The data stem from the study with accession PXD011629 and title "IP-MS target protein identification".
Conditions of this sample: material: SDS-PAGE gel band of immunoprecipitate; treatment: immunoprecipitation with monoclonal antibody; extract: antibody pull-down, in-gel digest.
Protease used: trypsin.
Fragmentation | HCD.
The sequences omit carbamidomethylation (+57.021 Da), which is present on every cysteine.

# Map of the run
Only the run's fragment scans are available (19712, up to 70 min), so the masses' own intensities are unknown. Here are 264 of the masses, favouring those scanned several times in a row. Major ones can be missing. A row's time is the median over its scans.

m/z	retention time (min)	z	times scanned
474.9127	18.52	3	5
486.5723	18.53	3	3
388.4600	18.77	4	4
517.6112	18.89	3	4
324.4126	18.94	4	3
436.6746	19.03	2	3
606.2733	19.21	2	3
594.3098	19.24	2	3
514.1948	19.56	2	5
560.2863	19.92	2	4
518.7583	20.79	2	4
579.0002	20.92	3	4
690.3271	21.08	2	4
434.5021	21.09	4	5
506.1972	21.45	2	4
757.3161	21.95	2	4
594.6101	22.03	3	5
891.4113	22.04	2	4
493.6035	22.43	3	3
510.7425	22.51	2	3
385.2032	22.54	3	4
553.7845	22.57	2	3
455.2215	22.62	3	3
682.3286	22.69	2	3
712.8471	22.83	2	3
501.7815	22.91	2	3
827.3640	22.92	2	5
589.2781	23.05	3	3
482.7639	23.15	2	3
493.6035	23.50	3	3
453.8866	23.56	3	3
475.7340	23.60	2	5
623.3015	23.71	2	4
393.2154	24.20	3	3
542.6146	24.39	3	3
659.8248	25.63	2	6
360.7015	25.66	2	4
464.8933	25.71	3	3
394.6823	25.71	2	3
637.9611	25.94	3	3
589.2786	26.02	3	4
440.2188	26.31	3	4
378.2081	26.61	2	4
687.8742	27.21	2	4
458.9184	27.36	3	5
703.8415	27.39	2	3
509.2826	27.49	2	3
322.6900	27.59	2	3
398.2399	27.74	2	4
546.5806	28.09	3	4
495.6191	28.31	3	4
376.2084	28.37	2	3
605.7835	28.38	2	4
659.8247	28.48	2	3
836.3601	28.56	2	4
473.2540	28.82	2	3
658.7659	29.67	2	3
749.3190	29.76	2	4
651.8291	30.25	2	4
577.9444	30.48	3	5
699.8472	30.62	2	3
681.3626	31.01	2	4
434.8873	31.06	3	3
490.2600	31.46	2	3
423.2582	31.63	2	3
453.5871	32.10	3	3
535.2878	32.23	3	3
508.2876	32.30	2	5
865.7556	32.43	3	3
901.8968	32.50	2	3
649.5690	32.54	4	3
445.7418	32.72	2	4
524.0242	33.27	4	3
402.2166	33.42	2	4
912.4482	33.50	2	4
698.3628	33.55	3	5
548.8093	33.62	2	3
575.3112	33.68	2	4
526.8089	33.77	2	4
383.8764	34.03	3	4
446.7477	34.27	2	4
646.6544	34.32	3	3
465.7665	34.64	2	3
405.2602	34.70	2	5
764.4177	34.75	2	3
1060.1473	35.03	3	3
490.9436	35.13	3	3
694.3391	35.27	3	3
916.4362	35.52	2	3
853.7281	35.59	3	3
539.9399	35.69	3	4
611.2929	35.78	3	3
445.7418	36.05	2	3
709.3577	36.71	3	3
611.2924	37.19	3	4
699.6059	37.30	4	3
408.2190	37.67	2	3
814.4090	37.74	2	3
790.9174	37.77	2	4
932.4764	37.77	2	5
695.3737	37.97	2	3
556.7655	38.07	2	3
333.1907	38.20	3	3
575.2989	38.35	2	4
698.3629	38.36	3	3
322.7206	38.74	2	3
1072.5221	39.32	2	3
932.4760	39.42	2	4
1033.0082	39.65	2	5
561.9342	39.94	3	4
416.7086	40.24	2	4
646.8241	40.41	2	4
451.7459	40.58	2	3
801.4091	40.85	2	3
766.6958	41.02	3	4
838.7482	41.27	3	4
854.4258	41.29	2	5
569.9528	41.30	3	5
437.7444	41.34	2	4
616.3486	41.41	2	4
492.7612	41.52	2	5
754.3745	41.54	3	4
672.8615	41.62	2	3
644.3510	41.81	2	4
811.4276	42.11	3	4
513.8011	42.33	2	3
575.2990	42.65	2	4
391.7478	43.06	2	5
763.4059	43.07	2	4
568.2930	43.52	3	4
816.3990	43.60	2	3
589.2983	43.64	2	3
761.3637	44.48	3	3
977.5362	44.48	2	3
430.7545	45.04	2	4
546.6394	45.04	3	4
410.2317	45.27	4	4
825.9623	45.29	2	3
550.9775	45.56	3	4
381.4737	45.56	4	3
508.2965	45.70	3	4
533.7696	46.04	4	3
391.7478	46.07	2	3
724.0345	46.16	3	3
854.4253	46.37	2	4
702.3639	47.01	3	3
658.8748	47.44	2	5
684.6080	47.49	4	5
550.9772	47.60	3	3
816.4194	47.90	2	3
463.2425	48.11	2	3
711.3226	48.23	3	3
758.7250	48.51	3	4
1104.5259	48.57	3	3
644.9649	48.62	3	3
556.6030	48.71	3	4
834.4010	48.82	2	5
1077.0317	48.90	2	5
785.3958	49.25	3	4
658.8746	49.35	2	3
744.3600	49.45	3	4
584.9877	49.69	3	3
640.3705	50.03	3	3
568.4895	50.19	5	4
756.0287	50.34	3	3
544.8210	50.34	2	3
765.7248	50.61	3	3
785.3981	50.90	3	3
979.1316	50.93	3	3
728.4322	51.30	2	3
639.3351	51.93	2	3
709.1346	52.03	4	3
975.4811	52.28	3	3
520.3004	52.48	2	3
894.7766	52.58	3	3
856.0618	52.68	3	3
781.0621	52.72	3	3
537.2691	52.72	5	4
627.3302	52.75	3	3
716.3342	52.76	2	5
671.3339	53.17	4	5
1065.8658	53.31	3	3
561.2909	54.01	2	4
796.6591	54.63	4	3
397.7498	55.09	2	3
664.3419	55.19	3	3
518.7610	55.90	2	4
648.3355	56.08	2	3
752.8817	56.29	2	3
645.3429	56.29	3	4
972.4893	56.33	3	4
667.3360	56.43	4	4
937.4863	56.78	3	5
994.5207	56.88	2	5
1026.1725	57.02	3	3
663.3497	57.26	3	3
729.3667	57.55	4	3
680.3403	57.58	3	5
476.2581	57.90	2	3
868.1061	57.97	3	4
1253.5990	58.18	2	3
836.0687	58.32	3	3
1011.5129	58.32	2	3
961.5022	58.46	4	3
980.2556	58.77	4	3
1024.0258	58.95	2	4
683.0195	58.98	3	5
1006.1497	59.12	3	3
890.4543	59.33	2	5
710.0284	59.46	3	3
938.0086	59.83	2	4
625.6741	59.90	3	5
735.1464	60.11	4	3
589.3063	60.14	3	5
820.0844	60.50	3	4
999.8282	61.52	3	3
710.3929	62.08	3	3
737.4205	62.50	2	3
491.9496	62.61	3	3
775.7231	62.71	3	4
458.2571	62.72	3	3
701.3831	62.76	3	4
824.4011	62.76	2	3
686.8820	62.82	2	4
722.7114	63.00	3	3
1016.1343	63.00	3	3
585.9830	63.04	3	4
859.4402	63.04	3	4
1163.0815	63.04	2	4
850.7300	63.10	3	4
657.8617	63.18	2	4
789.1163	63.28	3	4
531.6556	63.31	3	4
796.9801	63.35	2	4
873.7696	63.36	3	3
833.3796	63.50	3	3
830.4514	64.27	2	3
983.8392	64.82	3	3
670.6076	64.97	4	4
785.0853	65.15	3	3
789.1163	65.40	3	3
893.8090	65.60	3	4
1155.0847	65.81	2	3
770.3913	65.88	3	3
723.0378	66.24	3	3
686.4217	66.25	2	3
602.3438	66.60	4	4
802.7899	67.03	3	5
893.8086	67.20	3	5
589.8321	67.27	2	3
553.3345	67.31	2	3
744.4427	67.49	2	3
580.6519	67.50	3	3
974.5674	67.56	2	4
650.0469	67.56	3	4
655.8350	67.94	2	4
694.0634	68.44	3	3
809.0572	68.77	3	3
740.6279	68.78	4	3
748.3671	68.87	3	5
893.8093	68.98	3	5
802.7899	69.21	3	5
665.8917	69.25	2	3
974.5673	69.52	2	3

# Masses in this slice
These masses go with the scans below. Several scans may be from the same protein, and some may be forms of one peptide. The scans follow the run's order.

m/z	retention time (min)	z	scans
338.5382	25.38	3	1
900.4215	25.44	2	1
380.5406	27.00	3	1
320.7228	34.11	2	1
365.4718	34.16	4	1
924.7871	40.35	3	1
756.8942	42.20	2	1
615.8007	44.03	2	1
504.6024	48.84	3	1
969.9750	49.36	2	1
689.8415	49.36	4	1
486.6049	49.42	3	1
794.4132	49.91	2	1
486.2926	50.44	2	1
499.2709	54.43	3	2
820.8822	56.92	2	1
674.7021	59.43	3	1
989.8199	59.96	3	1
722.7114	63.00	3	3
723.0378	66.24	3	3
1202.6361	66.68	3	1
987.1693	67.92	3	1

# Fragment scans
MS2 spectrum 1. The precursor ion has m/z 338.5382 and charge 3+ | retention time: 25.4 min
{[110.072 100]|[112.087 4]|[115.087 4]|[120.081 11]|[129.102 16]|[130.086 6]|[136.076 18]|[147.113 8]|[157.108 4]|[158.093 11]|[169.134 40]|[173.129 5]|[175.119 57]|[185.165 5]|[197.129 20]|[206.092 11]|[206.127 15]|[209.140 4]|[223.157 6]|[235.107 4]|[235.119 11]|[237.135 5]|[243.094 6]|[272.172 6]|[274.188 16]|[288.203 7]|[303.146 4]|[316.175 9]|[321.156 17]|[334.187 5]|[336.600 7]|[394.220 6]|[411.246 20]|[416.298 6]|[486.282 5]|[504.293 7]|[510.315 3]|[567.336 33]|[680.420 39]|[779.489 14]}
Match: HPVIGVHVR (prob. 0.99)
Annotation:
mz,ion
110.072,H immonium
175.119,y1
169.134,internal-PV-CO
680.420,y6
567.336,y5
411.246,y3
197.129,internal-PV
274.188,y2
206.127,y3^2
779.489,y7
235.119,b2
158.093,y1-NH3
316.175,b3-H2O
504.293,b5
394.220,y3-NH3
486.282,b5-H2O
334.187,b3
237.135,internal-VH
157.108,y1-H2O
209.140,internal-VH-CO
112.087,R-NH3 immonium
510.315,y4

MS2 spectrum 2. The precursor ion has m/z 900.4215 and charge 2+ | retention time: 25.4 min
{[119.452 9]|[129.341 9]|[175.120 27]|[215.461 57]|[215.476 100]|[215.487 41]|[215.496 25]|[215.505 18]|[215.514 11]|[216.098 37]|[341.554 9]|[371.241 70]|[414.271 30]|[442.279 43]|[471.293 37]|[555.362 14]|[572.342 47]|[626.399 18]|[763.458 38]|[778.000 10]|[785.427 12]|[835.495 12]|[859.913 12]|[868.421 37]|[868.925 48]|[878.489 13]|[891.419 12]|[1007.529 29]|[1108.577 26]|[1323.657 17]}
Match: SQM(+15.99)NSQTEDHALAPVR (prob. 0.99)
Annotation:
mz,ion
371.241,y3
868.925,precursor-CH4SO^2+i
442.279,y4
763.458,y7
216.098,b2
868.421,precursor-CH4SO^2
1007.529,y9
175.120,y1
1108.577,y10
626.399,y6
1323.657,y12
555.362,y5
878.489,y8
891.419,precursor-H2O^2

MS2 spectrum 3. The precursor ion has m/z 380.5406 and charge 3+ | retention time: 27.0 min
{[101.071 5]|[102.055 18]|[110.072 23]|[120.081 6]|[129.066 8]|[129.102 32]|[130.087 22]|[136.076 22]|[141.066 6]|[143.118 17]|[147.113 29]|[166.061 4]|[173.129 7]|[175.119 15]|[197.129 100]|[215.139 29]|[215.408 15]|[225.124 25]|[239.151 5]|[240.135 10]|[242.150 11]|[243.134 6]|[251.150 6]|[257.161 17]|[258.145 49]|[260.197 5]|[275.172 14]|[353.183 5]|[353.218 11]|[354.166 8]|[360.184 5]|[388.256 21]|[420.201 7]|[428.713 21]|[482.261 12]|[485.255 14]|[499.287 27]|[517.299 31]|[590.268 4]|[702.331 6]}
Match: GLIHSDRWR (prob. 0.99)
Annotation:
mz,ion
517.299,y3
499.287,y3-H2O
110.072,H immonium
428.713,y6^2
143.118,a2
175.119,y1
485.255,y7^2
420.201,y6-NH3^2
702.331,y5-NH3
360.184,y5^2

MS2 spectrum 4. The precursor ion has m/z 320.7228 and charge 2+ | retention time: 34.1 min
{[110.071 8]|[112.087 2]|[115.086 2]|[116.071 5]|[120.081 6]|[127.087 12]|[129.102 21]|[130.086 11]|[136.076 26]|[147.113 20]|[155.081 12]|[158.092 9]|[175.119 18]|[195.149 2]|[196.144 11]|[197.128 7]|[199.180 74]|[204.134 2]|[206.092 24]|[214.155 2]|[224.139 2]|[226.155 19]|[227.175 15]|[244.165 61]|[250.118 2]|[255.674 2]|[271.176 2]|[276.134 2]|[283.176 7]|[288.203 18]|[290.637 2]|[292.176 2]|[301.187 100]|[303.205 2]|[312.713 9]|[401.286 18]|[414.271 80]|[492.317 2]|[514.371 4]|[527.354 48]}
Match: no peptide assigned

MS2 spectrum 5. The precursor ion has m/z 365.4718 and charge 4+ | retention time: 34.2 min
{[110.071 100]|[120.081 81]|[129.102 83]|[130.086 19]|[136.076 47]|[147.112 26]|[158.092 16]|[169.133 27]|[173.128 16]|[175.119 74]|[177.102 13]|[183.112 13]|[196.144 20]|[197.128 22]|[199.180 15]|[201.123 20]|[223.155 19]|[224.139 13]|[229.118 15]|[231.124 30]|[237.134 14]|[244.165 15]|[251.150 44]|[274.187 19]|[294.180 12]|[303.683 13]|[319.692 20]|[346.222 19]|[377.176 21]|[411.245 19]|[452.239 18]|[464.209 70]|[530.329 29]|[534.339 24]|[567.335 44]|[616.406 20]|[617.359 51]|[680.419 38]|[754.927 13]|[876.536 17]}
Against scan 1, the neutral mass is about 445.27 Da heavier. Recurring here: scan 1's y1, y2, y3, y5 and y6.
Match: LGFKHPVIGVHVR (prob. 0.99)
Annotation:
mz,ion
110.071,H immonium
120.081,F immonium
175.119,y1
567.335,y5
680.419,y6
274.187,y2
411.245,y3
876.536,y8
158.092,y1-NH3

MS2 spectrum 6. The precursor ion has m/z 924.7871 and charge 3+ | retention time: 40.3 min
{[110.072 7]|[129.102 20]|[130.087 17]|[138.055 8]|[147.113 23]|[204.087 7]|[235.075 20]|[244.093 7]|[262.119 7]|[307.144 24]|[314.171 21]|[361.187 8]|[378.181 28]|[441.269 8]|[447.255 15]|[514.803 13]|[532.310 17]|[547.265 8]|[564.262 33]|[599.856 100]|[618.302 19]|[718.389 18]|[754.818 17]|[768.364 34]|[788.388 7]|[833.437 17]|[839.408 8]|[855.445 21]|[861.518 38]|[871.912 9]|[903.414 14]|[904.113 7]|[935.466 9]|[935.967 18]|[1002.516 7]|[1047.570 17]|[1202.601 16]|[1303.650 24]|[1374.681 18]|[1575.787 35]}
Match: VDVYTTHSPAGTSVQNM(+15.99)LHWSQAVK (prob. 0.90)
Annotation:
mz,ion
147.113,y1
855.445,y7
314.171,b3
129.102,y1-H2O
718.389,y6
935.967,y17^2+i
130.087,y1-NH3
532.310,y5
903.414,b8
935.466,y17^2
110.072,H immonium

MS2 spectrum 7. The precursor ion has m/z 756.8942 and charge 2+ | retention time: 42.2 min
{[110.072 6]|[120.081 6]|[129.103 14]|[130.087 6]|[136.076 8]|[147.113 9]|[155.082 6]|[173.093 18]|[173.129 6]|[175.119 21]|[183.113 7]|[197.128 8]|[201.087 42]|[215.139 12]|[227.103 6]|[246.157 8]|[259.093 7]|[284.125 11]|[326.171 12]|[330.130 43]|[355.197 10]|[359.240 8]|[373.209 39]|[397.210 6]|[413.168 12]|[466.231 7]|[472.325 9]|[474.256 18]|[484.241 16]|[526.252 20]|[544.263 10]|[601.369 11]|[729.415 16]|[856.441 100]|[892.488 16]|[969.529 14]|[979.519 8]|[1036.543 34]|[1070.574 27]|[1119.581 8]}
Match: AEEITIPADVTPEK (prob. 0.99)
Annotation:
mz,ion
856.441,y8
330.130,b3
201.087,b2
373.209,y3
1070.574,y10
526.252,b5-H2O
474.256,y4
173.093,a2
484.241,internal-PADVT
969.529,y9
129.103,y1-H2O
215.139,internal-IT
284.125,internal-PAD
355.197,y3-H2O
544.263,b5
147.113,y1
197.128,internal-IT-H2O
259.093,internal-EE
397.210,internal-IPAD
130.087,y1-NH3
227.103,internal-PE

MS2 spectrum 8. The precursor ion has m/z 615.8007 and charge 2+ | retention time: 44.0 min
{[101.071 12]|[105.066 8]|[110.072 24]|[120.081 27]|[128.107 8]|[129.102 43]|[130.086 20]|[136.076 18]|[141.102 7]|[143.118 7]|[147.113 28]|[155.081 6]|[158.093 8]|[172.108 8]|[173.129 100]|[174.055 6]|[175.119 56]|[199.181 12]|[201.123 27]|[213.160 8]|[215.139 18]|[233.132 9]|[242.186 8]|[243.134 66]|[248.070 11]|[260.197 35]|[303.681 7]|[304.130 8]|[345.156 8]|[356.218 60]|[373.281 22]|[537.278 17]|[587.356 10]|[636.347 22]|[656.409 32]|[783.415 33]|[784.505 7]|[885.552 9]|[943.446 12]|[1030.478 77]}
Match: TVSCFVNFTR (prob. 0.99)
Annotation:
mz,ion
173.129,a2
1030.478,y8
175.119,y1
783.415,y6
120.081,F immonium
201.123,b2
636.347,y5
537.278,y4
943.446,y7
248.070,internal-SC
158.093,y1-NH3

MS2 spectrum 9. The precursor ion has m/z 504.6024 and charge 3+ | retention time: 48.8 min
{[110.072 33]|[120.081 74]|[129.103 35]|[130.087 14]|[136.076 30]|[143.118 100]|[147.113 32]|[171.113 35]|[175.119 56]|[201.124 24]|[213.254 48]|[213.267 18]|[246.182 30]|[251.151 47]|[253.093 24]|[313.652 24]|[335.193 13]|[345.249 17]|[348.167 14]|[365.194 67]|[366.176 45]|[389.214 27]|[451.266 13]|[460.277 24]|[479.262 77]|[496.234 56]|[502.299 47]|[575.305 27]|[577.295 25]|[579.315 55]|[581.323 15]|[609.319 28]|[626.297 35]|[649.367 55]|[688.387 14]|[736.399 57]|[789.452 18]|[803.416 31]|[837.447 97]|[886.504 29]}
Match: HDIIM(+15.99)PPLPFTSK (prob. 0.99)
Annotation:
mz,ion
479.262,b4
120.081,F immonium
579.315,y5
366.176,b3
626.297,b5
129.103,y1-H2O
110.072,H immonium
147.113,y1
886.504,y8
253.093,b2
313.652,b5^2
789.452,y7
348.167,b3-H2O
130.087,y1-NH3
451.266,a4
335.193,y3
Likely co-fragmented peptide: LHNMIVDLDNVVK (3+, m/z 503.94): y2 246.182, b2 251.151, y3 345.249, b3 365.194, b4 496.234, b5 609.319

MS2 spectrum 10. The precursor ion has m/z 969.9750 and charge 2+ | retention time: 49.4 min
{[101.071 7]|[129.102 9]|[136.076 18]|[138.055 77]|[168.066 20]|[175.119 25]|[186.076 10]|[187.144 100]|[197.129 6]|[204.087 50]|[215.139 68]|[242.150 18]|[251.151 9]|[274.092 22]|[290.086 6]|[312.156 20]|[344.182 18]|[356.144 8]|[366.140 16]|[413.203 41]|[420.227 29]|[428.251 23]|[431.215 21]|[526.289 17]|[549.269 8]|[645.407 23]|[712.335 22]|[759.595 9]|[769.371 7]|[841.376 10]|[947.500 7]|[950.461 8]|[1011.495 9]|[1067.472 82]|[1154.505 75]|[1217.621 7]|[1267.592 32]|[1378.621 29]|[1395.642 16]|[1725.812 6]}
Match: TIESIQLSPEEYECLK (prob. 0.99)
Annotation:
mz,ion
187.144,a2
1067.472,y8
1154.505,y9
215.139,b2
413.203,b4-H2O
1267.592,y10
1378.621,y11-NH3
420.227,y3
712.335,y5
431.215,b4
344.182,b3
136.076,Y immonium
242.150,internal-IQ
526.289,b5-H2O
1395.642,y11
841.376,y6
129.102,y1-H2O
549.269,y4
356.144,internal-PEE
101.071,Q immonium
197.129,b2-H2O

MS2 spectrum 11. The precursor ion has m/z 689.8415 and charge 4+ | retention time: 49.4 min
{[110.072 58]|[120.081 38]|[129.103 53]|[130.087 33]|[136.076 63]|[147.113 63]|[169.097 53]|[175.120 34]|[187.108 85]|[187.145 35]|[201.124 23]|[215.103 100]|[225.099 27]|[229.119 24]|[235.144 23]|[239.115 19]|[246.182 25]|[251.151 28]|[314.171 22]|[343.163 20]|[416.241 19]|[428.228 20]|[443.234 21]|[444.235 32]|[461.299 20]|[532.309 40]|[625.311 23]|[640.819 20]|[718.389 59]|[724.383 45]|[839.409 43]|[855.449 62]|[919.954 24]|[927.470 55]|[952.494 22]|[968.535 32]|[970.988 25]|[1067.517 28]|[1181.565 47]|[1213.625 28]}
Compared with scan 6, the neutral mass is about 16.00 Da lighter. The peaks in common include that scan's b3, y1, y5, y6 and y7. Moved by the same mass, divided by the ion's charge: scan 6's y17^2 to 927.470.
Match: VDVYTTHSPAGTSVQNMLHWSQAVK (prob. 0.90)
Annotation:
mz,ion
215.103,b2
187.108,a2
147.113,y1
136.076,Y immonium
855.449,y7
718.389,y6
110.072,H immonium
927.470,y17^2
169.097,internal-PA
129.103,y1-H2O
532.309,y5
130.087,y1-NH3
968.535,y8
1213.625,y10
251.151,internal-LH
225.099,internal-HS
246.182,y2
970.988,y18^2
314.171,b3
428.228,y7^2
239.115,internal-TH

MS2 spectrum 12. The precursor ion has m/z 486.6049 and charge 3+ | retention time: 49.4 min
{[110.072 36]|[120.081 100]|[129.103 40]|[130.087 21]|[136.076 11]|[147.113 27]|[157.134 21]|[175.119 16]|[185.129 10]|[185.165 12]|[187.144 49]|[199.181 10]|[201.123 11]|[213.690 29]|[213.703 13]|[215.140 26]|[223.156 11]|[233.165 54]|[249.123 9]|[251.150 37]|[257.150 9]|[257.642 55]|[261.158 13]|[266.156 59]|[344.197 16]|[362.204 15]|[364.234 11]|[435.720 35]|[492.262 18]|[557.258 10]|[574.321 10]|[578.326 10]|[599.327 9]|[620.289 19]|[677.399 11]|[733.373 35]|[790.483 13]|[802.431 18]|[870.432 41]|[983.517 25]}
Match: LFTILHLEESQK (prob. 0.99)
Annotation:
mz,ion
120.081,F immonium
233.165,a2
187.144,internal-TI-CO
870.432,y7
129.103,y1-H2O
251.150,internal-LH
110.072,H immonium
733.373,y6
435.720,y7^2
147.113,y1
215.140,internal-TI
983.517,y8
130.087,y1-NH3
620.289,y5
492.262,y8^2
344.197,b3-H2O
362.204,b3
261.158,b2
223.156,internal-LH-CO
364.234,internal-ILH
249.123,internal-FT
599.327,y10^2

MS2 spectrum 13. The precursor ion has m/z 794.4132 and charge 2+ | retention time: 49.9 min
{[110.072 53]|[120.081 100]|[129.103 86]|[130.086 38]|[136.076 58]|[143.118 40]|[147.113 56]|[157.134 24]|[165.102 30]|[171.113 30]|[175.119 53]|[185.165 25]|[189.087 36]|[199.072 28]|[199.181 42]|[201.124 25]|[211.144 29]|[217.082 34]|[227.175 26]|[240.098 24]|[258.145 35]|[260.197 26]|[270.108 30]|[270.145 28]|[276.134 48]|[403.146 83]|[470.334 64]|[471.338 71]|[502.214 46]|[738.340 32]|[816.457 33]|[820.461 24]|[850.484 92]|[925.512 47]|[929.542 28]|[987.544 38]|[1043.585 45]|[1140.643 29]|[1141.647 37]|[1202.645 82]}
Match: DTADVVHPFFLAQK (prob. 0.90)
Annotation:
mz,ion
120.081,F immonium
850.484,y7
129.103,y1-H2O
403.146,b4
147.113,y1
110.072,H immonium
502.214,b5
987.544,y8
130.086,y1-NH3
189.087,a2
258.145,y2-NH3
217.082,b2
738.340,b7
270.108,b3-H2O
199.072,b2-H2O

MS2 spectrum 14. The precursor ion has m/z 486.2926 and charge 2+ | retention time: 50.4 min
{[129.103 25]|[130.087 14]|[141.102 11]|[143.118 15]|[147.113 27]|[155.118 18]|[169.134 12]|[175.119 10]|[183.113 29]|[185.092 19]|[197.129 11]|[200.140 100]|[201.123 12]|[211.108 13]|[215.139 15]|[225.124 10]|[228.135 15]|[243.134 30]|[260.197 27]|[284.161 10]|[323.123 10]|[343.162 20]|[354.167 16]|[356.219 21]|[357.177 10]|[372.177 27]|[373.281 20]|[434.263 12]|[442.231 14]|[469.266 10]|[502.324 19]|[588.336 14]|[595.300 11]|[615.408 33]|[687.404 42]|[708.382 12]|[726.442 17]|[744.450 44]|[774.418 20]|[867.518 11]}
Match: NLEIELLK (prob. 0.99)
Annotation:
mz,ion
200.140,a2
744.450,y6
615.408,y5
243.134,internal-LE
372.177,internal-EIE
260.197,y2
147.113,y1
129.103,y1-H2O
356.219,internal-LEI
373.281,y3
502.324,y4
726.442,y6-H2O
354.167,internal-EIE-H2O
228.135,b2
215.139,internal-LE-CO
130.087,y1-NH3
211.108,b2-NH3
225.124,internal-LE-H2O
357.177,b3

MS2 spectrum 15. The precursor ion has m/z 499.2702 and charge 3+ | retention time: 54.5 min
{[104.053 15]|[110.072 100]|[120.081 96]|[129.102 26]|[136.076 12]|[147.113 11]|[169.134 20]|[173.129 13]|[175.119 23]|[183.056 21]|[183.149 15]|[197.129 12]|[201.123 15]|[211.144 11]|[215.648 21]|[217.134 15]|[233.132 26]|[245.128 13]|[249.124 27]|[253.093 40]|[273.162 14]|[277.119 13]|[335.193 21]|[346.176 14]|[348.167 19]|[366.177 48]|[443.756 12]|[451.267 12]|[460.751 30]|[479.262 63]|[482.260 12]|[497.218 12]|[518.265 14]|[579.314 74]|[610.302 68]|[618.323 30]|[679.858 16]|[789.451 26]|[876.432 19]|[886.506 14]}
Compared with scan 9, this peptide measures about 16.00 Da lighter. The peaks in common include scan 9's b2, b3, b4, y1, y3, y5, y7 and y8. Shifted by that mass: that scan's b5 to 610.302.
Match: HDIIMPPLPFTSK (prob. 0.99)
Annotation:
mz,ion
110.072,H immonium
120.081,F immonium
579.314,y5
610.302,b5
479.262,b4
366.177,b3
253.093,b2
249.124,internal-FT
129.102,y1-H2O
789.451,y7
335.193,y3
348.167,b3-H2O
183.149,internal-PL-CO
217.134,internal-PF-CO
104.053,M immonium
346.176,internal-PFT
886.506,y8
245.128,internal-PF
443.756,y8^2
482.260,y4
451.267,a4
211.144,internal-PL
147.113,y1

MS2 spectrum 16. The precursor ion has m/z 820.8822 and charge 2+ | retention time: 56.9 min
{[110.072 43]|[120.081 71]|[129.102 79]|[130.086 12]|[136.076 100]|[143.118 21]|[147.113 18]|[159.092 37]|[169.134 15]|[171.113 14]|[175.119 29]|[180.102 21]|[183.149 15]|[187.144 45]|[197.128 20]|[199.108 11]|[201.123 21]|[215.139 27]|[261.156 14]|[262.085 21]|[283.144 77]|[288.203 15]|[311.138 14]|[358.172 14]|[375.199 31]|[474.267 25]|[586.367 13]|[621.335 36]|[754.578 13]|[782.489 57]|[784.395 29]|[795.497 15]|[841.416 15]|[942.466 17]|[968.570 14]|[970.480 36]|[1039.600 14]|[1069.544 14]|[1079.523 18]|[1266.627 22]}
Match: YFGGM(+15.99)VWYFVNNK (prob. 0.99)
Annotation:
mz,ion
136.076,Y immonium
129.102,y1-H2O
283.144,a2
120.081,F immonium
159.092,W immonium
621.335,y5
970.480,y7
375.199,y3
784.395,y6
474.267,y4
1266.627,y11-CH4SO
262.085,internal-GGM(+15.99)
147.113,y1
311.138,b2
1069.544,y8
358.172,y3-NH3
261.156,y2
130.086,y1-NH3
Likely co-fragmented peptide: QIEGHTICALGDGAAWPVQGLIR (3+, m/z 821.42): y1 175.119, y2 288.203, y5 586.367, y7 782.489, y8 968.570, y9 1039.600

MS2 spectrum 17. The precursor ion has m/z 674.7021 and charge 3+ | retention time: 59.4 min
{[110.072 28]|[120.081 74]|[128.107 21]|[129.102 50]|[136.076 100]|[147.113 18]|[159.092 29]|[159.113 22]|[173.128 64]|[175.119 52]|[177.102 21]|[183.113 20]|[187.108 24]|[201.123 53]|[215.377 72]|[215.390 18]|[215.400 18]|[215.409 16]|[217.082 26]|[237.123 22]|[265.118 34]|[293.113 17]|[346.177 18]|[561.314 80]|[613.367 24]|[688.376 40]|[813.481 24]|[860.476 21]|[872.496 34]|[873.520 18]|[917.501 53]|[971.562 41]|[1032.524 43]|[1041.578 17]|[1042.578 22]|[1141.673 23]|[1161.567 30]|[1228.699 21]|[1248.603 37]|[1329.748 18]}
Match: VTYESLTSGIVAIHSGFKL (prob. 0.90)
Annotation:
mz,ion
136.076,Y immonium
120.081,F immonium
173.128,a2
201.123,b2
971.562,y9
688.376,y6
872.496,y8
110.072,H immonium
1141.673,y11
1228.699,y12
183.113,b2-H2O
1329.748,y13
346.177,b3-H2O

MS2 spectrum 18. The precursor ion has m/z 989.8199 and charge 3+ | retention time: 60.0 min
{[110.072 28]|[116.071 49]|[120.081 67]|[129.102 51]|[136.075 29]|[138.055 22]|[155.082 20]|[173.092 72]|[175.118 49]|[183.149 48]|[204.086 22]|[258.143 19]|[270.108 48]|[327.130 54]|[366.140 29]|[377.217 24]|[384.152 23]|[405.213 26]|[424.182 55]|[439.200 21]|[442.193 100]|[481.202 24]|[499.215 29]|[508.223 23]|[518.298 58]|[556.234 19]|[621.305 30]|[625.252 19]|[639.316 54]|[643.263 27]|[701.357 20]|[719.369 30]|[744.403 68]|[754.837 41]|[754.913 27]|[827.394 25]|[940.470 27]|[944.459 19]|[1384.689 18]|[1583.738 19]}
Match: none found

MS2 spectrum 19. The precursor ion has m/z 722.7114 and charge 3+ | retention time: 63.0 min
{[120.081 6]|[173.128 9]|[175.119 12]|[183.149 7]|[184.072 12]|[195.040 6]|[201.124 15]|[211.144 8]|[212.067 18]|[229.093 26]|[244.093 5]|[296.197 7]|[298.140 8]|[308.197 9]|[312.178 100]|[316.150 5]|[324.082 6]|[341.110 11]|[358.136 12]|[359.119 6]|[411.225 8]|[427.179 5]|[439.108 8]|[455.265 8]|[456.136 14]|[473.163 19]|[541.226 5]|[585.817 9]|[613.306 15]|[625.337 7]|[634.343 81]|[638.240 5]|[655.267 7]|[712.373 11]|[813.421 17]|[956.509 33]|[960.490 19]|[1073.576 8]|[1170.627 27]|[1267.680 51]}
Match: NNEDISIIPPLFTVSVDHR (prob. 0.99)
Annotation:
mz,ion
312.178,y2
634.343,y11^2
1267.680,y11
1170.627,y10
229.093,b2
960.490,y8
473.163,b4
212.067,b2-NH3
813.421,y7
201.124,internal-IS
613.306,y5
456.136,b4-NH3
175.119,y1
358.136,b3
341.110,b3-NH3
712.373,y6
585.817,y10^2
308.197,internal-IPP
173.128,internal-IS-CO
455.265,internal-PPLF
298.140,internal-DIS-H2O
211.144,internal-IP
1073.576,y9
183.149,internal-IP-CO
655.267,b6-H2O
625.337,y11-H2O^2
359.119,internal-NED
120.081,F immonium
244.093,internal-NE
316.150,internal-DIS

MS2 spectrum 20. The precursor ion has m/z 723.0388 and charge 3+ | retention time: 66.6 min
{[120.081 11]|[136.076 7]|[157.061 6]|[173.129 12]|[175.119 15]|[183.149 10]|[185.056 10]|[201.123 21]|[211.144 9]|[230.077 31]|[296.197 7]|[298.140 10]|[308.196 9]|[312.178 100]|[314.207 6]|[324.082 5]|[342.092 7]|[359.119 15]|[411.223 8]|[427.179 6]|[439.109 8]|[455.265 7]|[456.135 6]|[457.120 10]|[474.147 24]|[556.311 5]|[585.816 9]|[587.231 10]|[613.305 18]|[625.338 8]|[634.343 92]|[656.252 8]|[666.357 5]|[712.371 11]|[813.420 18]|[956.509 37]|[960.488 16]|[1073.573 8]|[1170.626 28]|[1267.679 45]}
Compared with scan 19, this peptide measures about 0.98 Da heavier. Recurring here: scan 19's y6, y7, y8, y9, y10, y10^2, y11 and y11^2. Shifted by that mass: scan 19's b2 to 230.077, b3 to 359.119, b4 to 474.147.
Match: NN(+0.98)EDISIIPPLFTVSVDHR (prob. 0.65); alternatively N(+0.98)NEDISIIPPLFTVSVDHR (prob. 0.35)
Positional isomers that this scan does not fully resolve.
Annotation, assuming the first:
mz,ion
312.178,y2
634.343,y11^2
1267.679,y11
230.077,b2
1170.626,y10
474.147,b4
201.123,internal-IS
813.420,y7
613.305,y5
960.488,y8
359.119,b3
175.119,y1
173.129,internal-IS-CO
120.081,F immonium
712.371,y6
457.120,b4-NH3
587.231,b5
183.149,internal-IP-CO
308.196,internal-IPP
585.816,y10^2
211.144,internal-IP
625.338,y11-H2O^2
1073.573,y9
656.252,b6-H2O
296.197,internal-ISI-H2O
342.092,b3-NH3
455.265,internal-PPLF
456.135,b4-H2O
314.207,internal-ISI
556.311,internal-PPLFT

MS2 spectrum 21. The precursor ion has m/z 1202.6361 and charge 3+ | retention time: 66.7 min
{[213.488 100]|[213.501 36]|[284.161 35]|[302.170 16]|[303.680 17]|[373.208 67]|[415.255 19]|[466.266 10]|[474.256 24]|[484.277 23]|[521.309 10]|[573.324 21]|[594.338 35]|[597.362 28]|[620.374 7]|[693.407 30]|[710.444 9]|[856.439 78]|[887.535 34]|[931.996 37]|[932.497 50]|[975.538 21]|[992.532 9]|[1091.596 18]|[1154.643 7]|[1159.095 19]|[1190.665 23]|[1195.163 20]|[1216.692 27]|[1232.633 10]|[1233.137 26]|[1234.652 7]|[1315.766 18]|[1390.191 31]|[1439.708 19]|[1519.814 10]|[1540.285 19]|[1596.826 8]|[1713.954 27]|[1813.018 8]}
Against scan 7, this peptide measures about 2093.11 Da heavier. Recurring here: that scan's y3, y4 and y8.
Match: TSLILSLVGEEFPEEVPPRAEEITIPADVTPEK (prob. 0.90)
Annotation:
mz,ion
856.439,y8
373.208,y3
932.497,y17^2+i
931.996,y17^2
284.161,b3-H2O
1390.191,y25^2
597.362,b6-H2O
1233.137,y22^2+i
474.256,y4
573.324,y5
1439.708,y26^2
415.255,b4
1159.095,y21^2
302.170,b3
1232.633,y22^2
710.444,b7-H2O

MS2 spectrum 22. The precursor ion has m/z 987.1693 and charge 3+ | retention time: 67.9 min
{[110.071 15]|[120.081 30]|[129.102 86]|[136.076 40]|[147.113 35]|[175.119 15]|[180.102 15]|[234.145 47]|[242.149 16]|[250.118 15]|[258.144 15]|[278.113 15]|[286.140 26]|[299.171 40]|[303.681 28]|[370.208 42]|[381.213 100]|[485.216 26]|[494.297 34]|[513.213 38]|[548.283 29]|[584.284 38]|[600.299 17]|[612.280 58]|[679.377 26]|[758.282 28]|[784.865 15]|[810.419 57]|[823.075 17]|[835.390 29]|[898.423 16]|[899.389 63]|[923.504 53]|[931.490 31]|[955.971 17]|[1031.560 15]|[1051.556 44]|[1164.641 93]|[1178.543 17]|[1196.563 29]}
Match: LM(+15.99)DHVGTEPSIKEDQVIQLMNAIFSK (prob. 0.99)
Annotation:
mz,ion
381.213,y3
1164.641,y10
129.102,y1-H2O
899.389,b8
612.280,b5
810.419,y7
923.504,y8
234.145,y2
1051.556,y9
299.171,internal-NAI
513.213,b4
584.284,a5
147.113,y1
494.297,y4
120.081,F immonium
548.283,b5-CH4SO
835.390,b8-CH4SO
1196.563,b11
679.377,y6
485.216,a4
1178.543,b11-H2O
898.423,b16^2
242.149,internal-IQ
110.071,H immonium
784.865,b14^2
258.144,internal-KE

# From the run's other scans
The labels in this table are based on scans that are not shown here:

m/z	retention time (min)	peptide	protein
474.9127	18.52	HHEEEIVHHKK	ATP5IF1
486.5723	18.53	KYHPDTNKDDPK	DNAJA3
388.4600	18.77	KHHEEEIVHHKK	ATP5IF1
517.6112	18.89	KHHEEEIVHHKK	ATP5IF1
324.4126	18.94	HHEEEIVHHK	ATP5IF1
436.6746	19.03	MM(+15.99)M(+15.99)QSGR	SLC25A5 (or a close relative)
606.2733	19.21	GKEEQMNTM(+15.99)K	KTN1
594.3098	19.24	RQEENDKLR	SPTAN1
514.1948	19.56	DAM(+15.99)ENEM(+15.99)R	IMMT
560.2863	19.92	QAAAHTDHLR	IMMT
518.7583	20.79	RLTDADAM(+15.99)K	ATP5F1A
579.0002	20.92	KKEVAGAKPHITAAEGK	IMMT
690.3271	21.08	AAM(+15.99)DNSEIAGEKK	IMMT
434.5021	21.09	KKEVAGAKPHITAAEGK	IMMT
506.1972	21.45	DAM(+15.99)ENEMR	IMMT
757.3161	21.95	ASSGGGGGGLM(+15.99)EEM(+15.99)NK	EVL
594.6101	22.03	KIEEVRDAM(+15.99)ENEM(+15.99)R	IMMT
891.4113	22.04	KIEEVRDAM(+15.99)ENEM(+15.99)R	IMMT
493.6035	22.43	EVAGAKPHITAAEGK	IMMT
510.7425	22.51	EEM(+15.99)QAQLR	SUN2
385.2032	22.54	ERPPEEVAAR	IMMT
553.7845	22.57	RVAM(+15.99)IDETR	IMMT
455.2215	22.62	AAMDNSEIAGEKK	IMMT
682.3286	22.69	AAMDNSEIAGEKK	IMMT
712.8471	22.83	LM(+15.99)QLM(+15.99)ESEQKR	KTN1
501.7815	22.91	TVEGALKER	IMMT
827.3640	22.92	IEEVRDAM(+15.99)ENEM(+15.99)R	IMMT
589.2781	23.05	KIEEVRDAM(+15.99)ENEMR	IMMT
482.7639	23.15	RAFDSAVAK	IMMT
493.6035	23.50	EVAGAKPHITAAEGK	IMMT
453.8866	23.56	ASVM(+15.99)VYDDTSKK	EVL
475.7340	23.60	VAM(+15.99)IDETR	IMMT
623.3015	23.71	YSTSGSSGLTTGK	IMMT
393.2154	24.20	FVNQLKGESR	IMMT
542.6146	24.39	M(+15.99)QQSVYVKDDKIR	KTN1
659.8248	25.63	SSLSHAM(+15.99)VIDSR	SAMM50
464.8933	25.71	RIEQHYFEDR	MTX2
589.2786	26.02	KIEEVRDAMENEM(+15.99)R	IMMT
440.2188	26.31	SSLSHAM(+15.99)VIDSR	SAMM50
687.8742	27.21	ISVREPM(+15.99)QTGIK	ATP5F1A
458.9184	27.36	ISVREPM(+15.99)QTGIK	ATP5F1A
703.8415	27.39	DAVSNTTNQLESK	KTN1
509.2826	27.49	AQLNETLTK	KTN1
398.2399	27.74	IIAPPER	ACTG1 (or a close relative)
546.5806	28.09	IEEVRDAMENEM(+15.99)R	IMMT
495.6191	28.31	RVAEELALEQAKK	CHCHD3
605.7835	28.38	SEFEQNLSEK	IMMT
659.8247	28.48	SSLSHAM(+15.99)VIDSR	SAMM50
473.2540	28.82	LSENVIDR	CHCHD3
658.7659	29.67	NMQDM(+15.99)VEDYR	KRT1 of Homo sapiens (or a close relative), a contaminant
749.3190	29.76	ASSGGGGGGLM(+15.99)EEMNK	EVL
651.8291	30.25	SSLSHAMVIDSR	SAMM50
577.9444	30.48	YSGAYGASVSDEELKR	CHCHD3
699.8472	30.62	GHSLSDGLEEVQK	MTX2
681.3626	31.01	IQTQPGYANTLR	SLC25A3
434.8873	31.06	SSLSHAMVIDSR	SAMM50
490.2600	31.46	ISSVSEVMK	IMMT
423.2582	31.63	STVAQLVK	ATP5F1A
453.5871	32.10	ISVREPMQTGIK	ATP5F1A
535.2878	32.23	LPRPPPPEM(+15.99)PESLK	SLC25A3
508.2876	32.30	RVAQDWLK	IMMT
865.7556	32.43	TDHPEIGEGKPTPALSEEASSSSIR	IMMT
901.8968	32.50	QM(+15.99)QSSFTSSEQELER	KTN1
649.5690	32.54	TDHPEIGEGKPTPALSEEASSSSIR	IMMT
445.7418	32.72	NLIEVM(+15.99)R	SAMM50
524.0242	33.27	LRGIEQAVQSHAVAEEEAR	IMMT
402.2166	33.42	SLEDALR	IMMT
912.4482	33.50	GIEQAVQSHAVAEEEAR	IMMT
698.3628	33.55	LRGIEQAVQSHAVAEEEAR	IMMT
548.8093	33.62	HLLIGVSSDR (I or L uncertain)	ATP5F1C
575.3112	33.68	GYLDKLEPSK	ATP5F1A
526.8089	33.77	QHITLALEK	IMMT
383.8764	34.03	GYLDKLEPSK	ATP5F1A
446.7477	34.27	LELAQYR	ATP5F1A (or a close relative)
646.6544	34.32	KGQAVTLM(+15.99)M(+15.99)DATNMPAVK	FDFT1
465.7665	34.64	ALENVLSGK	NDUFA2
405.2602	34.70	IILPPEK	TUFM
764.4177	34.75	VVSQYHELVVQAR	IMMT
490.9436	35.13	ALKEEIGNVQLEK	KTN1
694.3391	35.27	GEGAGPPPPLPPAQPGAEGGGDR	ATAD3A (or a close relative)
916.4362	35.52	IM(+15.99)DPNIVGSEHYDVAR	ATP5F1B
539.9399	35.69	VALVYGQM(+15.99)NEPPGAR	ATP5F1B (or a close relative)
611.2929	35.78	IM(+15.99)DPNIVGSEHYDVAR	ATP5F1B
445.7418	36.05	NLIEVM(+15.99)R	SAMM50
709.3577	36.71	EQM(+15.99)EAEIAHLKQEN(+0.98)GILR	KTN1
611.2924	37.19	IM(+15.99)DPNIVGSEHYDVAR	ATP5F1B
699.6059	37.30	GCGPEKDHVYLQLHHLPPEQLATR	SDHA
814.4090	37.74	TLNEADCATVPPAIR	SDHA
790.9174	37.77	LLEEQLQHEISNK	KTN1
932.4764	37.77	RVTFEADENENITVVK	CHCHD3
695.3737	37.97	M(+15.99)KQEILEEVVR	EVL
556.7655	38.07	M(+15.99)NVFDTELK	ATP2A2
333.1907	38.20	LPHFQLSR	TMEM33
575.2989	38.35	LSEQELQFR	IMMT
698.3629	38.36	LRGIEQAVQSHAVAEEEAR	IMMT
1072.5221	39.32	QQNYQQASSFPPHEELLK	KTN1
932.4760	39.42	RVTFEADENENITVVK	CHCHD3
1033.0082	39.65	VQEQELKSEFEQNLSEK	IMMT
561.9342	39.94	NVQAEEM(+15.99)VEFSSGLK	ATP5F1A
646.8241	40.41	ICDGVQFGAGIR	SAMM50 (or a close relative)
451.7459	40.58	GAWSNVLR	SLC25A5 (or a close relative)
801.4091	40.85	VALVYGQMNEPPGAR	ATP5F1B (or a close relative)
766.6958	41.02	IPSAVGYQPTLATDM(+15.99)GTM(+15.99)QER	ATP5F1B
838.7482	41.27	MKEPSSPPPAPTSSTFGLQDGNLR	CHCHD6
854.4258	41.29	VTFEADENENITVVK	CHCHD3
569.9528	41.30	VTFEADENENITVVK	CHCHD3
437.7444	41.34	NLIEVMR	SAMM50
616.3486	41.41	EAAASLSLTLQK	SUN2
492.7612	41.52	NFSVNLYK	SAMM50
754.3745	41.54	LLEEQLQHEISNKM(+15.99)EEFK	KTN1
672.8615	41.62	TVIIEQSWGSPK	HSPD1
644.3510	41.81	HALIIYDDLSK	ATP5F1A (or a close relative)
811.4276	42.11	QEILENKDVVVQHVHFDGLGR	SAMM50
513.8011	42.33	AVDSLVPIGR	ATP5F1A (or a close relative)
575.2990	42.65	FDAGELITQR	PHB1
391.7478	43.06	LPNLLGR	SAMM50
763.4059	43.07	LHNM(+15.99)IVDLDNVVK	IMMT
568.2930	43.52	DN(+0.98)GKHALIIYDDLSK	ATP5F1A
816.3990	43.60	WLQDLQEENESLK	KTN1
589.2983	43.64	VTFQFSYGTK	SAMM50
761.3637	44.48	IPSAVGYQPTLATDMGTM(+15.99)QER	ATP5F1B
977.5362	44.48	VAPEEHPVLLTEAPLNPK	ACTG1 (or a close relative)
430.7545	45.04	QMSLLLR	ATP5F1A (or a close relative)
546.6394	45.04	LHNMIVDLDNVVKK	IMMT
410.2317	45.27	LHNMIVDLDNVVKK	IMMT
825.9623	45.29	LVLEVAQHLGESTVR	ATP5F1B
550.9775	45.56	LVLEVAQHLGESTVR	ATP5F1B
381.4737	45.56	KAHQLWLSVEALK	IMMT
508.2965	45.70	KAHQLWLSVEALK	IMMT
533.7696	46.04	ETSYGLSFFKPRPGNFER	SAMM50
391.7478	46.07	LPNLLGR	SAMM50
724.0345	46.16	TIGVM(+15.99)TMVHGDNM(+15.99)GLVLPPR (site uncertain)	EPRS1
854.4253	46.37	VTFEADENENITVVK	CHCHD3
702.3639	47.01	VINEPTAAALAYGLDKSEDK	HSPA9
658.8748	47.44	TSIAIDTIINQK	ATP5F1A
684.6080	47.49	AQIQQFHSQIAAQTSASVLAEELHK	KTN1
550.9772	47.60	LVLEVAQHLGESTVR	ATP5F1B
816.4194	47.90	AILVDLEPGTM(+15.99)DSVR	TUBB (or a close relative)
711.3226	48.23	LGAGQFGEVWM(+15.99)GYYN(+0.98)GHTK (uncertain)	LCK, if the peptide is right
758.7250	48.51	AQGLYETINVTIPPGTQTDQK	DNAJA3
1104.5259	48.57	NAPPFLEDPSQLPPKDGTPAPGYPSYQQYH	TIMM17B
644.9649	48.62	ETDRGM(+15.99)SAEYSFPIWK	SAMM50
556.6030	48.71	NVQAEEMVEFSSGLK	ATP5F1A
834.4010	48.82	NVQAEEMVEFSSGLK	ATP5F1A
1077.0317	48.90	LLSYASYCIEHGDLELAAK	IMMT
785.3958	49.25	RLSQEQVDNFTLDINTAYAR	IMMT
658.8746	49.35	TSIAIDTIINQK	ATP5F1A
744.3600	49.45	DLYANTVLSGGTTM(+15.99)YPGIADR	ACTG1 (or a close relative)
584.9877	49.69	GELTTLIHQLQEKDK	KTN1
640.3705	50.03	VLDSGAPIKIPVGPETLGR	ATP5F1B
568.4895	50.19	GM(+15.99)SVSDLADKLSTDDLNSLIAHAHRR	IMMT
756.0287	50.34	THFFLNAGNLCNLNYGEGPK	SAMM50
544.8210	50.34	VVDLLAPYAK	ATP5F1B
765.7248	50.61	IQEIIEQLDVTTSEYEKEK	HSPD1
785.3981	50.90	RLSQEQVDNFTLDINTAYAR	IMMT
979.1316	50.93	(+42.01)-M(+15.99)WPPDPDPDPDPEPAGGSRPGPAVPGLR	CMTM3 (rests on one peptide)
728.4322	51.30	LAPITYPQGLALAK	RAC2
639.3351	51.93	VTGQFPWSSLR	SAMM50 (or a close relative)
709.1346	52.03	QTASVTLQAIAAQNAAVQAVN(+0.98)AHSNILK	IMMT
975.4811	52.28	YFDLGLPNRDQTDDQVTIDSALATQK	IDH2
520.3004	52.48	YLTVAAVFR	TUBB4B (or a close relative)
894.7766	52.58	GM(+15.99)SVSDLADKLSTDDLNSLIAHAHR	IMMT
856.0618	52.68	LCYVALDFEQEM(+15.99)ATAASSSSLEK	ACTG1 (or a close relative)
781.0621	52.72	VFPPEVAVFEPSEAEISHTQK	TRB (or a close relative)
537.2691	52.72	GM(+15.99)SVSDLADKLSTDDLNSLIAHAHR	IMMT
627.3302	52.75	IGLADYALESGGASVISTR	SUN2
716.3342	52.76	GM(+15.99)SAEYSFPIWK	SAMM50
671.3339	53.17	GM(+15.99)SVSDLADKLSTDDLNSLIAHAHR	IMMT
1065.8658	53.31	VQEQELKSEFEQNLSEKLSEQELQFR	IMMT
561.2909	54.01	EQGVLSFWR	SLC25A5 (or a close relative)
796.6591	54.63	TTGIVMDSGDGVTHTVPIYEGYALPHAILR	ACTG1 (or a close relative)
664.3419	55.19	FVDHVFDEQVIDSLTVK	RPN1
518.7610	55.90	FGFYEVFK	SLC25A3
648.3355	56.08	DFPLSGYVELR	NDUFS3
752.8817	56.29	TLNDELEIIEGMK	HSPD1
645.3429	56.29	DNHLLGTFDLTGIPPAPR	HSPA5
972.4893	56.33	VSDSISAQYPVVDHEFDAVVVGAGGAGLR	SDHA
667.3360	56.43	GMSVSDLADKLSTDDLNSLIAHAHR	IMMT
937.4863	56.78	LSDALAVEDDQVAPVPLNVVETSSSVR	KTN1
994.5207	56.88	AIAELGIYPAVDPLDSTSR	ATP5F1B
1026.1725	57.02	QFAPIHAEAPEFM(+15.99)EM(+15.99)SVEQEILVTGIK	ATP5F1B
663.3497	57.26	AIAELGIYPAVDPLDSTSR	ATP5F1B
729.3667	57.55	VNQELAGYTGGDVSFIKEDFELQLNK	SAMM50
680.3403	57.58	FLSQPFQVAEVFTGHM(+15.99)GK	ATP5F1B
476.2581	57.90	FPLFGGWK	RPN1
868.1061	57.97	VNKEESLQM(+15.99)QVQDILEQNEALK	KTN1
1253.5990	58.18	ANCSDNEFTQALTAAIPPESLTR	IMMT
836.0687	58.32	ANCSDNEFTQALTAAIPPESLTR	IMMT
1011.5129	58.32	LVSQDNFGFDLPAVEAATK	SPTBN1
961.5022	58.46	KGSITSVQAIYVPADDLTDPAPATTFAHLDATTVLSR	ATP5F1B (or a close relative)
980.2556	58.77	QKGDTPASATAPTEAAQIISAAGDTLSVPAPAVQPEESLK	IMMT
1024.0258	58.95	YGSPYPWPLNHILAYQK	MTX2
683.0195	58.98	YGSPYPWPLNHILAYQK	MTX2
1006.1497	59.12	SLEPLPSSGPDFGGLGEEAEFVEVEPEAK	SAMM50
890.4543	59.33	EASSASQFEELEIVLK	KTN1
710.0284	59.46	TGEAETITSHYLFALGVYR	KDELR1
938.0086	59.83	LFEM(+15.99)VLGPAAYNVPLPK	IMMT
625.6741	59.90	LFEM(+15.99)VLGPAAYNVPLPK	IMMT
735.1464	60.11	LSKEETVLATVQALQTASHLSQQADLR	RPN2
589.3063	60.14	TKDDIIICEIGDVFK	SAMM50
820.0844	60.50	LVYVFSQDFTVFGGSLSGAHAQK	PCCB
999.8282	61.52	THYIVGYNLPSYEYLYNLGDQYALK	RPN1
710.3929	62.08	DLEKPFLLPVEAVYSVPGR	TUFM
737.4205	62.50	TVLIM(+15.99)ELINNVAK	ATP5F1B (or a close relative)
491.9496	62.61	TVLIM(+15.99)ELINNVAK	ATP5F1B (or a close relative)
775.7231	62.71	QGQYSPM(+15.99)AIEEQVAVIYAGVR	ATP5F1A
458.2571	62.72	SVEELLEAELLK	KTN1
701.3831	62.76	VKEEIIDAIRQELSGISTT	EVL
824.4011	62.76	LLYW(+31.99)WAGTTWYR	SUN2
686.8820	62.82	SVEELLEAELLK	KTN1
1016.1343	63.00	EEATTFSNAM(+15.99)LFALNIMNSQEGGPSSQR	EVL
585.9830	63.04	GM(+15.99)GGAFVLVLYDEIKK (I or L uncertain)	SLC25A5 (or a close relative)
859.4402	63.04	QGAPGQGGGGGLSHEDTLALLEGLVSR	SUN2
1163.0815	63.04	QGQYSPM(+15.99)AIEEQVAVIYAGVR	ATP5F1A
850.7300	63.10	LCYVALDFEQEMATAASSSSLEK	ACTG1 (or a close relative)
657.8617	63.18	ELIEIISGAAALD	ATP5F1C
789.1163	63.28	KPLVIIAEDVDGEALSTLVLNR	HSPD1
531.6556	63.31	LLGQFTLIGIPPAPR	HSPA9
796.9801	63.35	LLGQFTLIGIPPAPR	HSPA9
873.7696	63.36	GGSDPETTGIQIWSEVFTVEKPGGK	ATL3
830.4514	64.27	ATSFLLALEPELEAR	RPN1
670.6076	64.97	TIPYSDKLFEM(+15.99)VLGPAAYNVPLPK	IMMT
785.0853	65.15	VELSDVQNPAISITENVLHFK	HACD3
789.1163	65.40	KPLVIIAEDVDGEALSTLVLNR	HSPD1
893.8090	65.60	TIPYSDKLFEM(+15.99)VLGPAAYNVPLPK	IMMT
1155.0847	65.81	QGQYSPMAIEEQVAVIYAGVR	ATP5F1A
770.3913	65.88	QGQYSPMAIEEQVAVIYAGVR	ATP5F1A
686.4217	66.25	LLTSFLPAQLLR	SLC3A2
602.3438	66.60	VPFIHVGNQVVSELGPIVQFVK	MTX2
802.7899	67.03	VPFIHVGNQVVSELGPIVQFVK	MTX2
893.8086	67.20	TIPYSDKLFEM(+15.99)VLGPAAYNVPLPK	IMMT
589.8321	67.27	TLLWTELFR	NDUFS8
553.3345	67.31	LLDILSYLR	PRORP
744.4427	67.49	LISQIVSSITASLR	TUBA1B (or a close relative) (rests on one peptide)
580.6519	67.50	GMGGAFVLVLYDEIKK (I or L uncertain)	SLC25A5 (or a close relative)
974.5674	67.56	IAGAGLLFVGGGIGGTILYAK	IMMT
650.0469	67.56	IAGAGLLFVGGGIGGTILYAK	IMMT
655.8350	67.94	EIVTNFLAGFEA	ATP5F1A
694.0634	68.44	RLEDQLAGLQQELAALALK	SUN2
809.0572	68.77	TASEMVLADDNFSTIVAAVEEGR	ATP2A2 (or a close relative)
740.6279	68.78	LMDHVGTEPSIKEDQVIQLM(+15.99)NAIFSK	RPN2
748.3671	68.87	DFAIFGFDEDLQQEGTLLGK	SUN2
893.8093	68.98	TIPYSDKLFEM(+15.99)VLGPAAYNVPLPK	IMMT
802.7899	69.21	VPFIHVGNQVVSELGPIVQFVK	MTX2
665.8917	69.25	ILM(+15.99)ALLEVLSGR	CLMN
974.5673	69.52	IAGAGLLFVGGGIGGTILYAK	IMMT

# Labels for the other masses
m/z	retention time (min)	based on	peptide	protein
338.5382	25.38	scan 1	HPVIGVHVR	FUT8
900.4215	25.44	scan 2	SQM(+15.99)NSQTEDHALAPVR	PRORP
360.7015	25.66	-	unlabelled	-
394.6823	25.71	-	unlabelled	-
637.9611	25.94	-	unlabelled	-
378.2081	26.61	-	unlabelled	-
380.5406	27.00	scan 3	GLIHSDRWR	PRORP
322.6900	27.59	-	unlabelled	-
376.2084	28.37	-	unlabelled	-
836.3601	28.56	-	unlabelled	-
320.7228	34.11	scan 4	unlabelled	-
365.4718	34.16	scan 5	LGFKHPVIGVHVR	FUT8
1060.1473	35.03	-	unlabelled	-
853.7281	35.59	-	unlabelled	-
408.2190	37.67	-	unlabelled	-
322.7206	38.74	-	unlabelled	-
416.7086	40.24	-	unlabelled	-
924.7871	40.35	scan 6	VDVYTTHSPAGTSVQNM(+15.99)LHWSQAVK	LIPA
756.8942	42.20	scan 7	AEEITIPADVTPEK	RHOT2
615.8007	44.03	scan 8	TVSCFVNFTR	HAUS2
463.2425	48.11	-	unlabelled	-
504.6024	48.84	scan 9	HDIIM(+15.99)PPLPFTSK	HAUS2
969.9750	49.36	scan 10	TIESIQLSPEEYECLK	PRORP
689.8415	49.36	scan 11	VDVYTTHSPAGTSVQNMLHWSQAVK	LIPA
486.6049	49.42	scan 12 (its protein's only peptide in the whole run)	LFTILHLEESQK	MCUB (rests on one peptide)
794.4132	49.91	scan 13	DTADVVHPFFLAQK	HAUS2
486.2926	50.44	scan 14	NLEIELLK	HAUS2
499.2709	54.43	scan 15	HDIIMPPLPFTSK	HAUS2
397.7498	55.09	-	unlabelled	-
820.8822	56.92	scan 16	YFGGM(+15.99)VWYFVNNK	MRPS22
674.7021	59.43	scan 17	VTYESLTSGIVAIHSGFKL	COQ5
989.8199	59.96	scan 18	unlabelled	-
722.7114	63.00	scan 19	NNEDISIIPPLFTVSVDHR	SSR4
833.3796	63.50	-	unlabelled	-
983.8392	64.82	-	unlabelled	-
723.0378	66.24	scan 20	NN(+0.98)EDISIIPPLFTVSVDHR (site uncertain)	SSR4
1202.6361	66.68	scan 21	TSLILSLVGEEFPEEVPPRAEEITIPADVTPEK	RHOT2
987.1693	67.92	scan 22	LM(+15.99)DHVGTEPSIKEDQVIQLMNAIFSK	RPN2

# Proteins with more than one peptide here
- Scans 1 and 5: 2 peptides of Alpha-(1,6)-fucosyltransferase (FUT8, Q9BYC5, Homo sapiens). These scans cover residues 353-365 of its 575 residues.
- Scans 2, 3 and 10: 3 peptides of Mitochondrial ribonuclease P catalytic subunit (PRORP, O15091, Homo sapiens). These scans cover residues 94-109, 219-227 and 354-369 of its 583 residues.
- Scans 7 and 21: 2 peptides of Mitochondrial Rho GTPase 2 (RHOT2, Q8IXI1, Homo sapiens). These scans cover residues 18-50 of its 618 residues.
- Scans 8, 9, 13, 14 and 15: 4 peptides of HAUS augmin-like complex subunit 2 (HAUS2, Q9NVX0, Homo sapiens). These scans cover residues 40-49, 64-71, 75-88 and 214-226 of its 235 residues.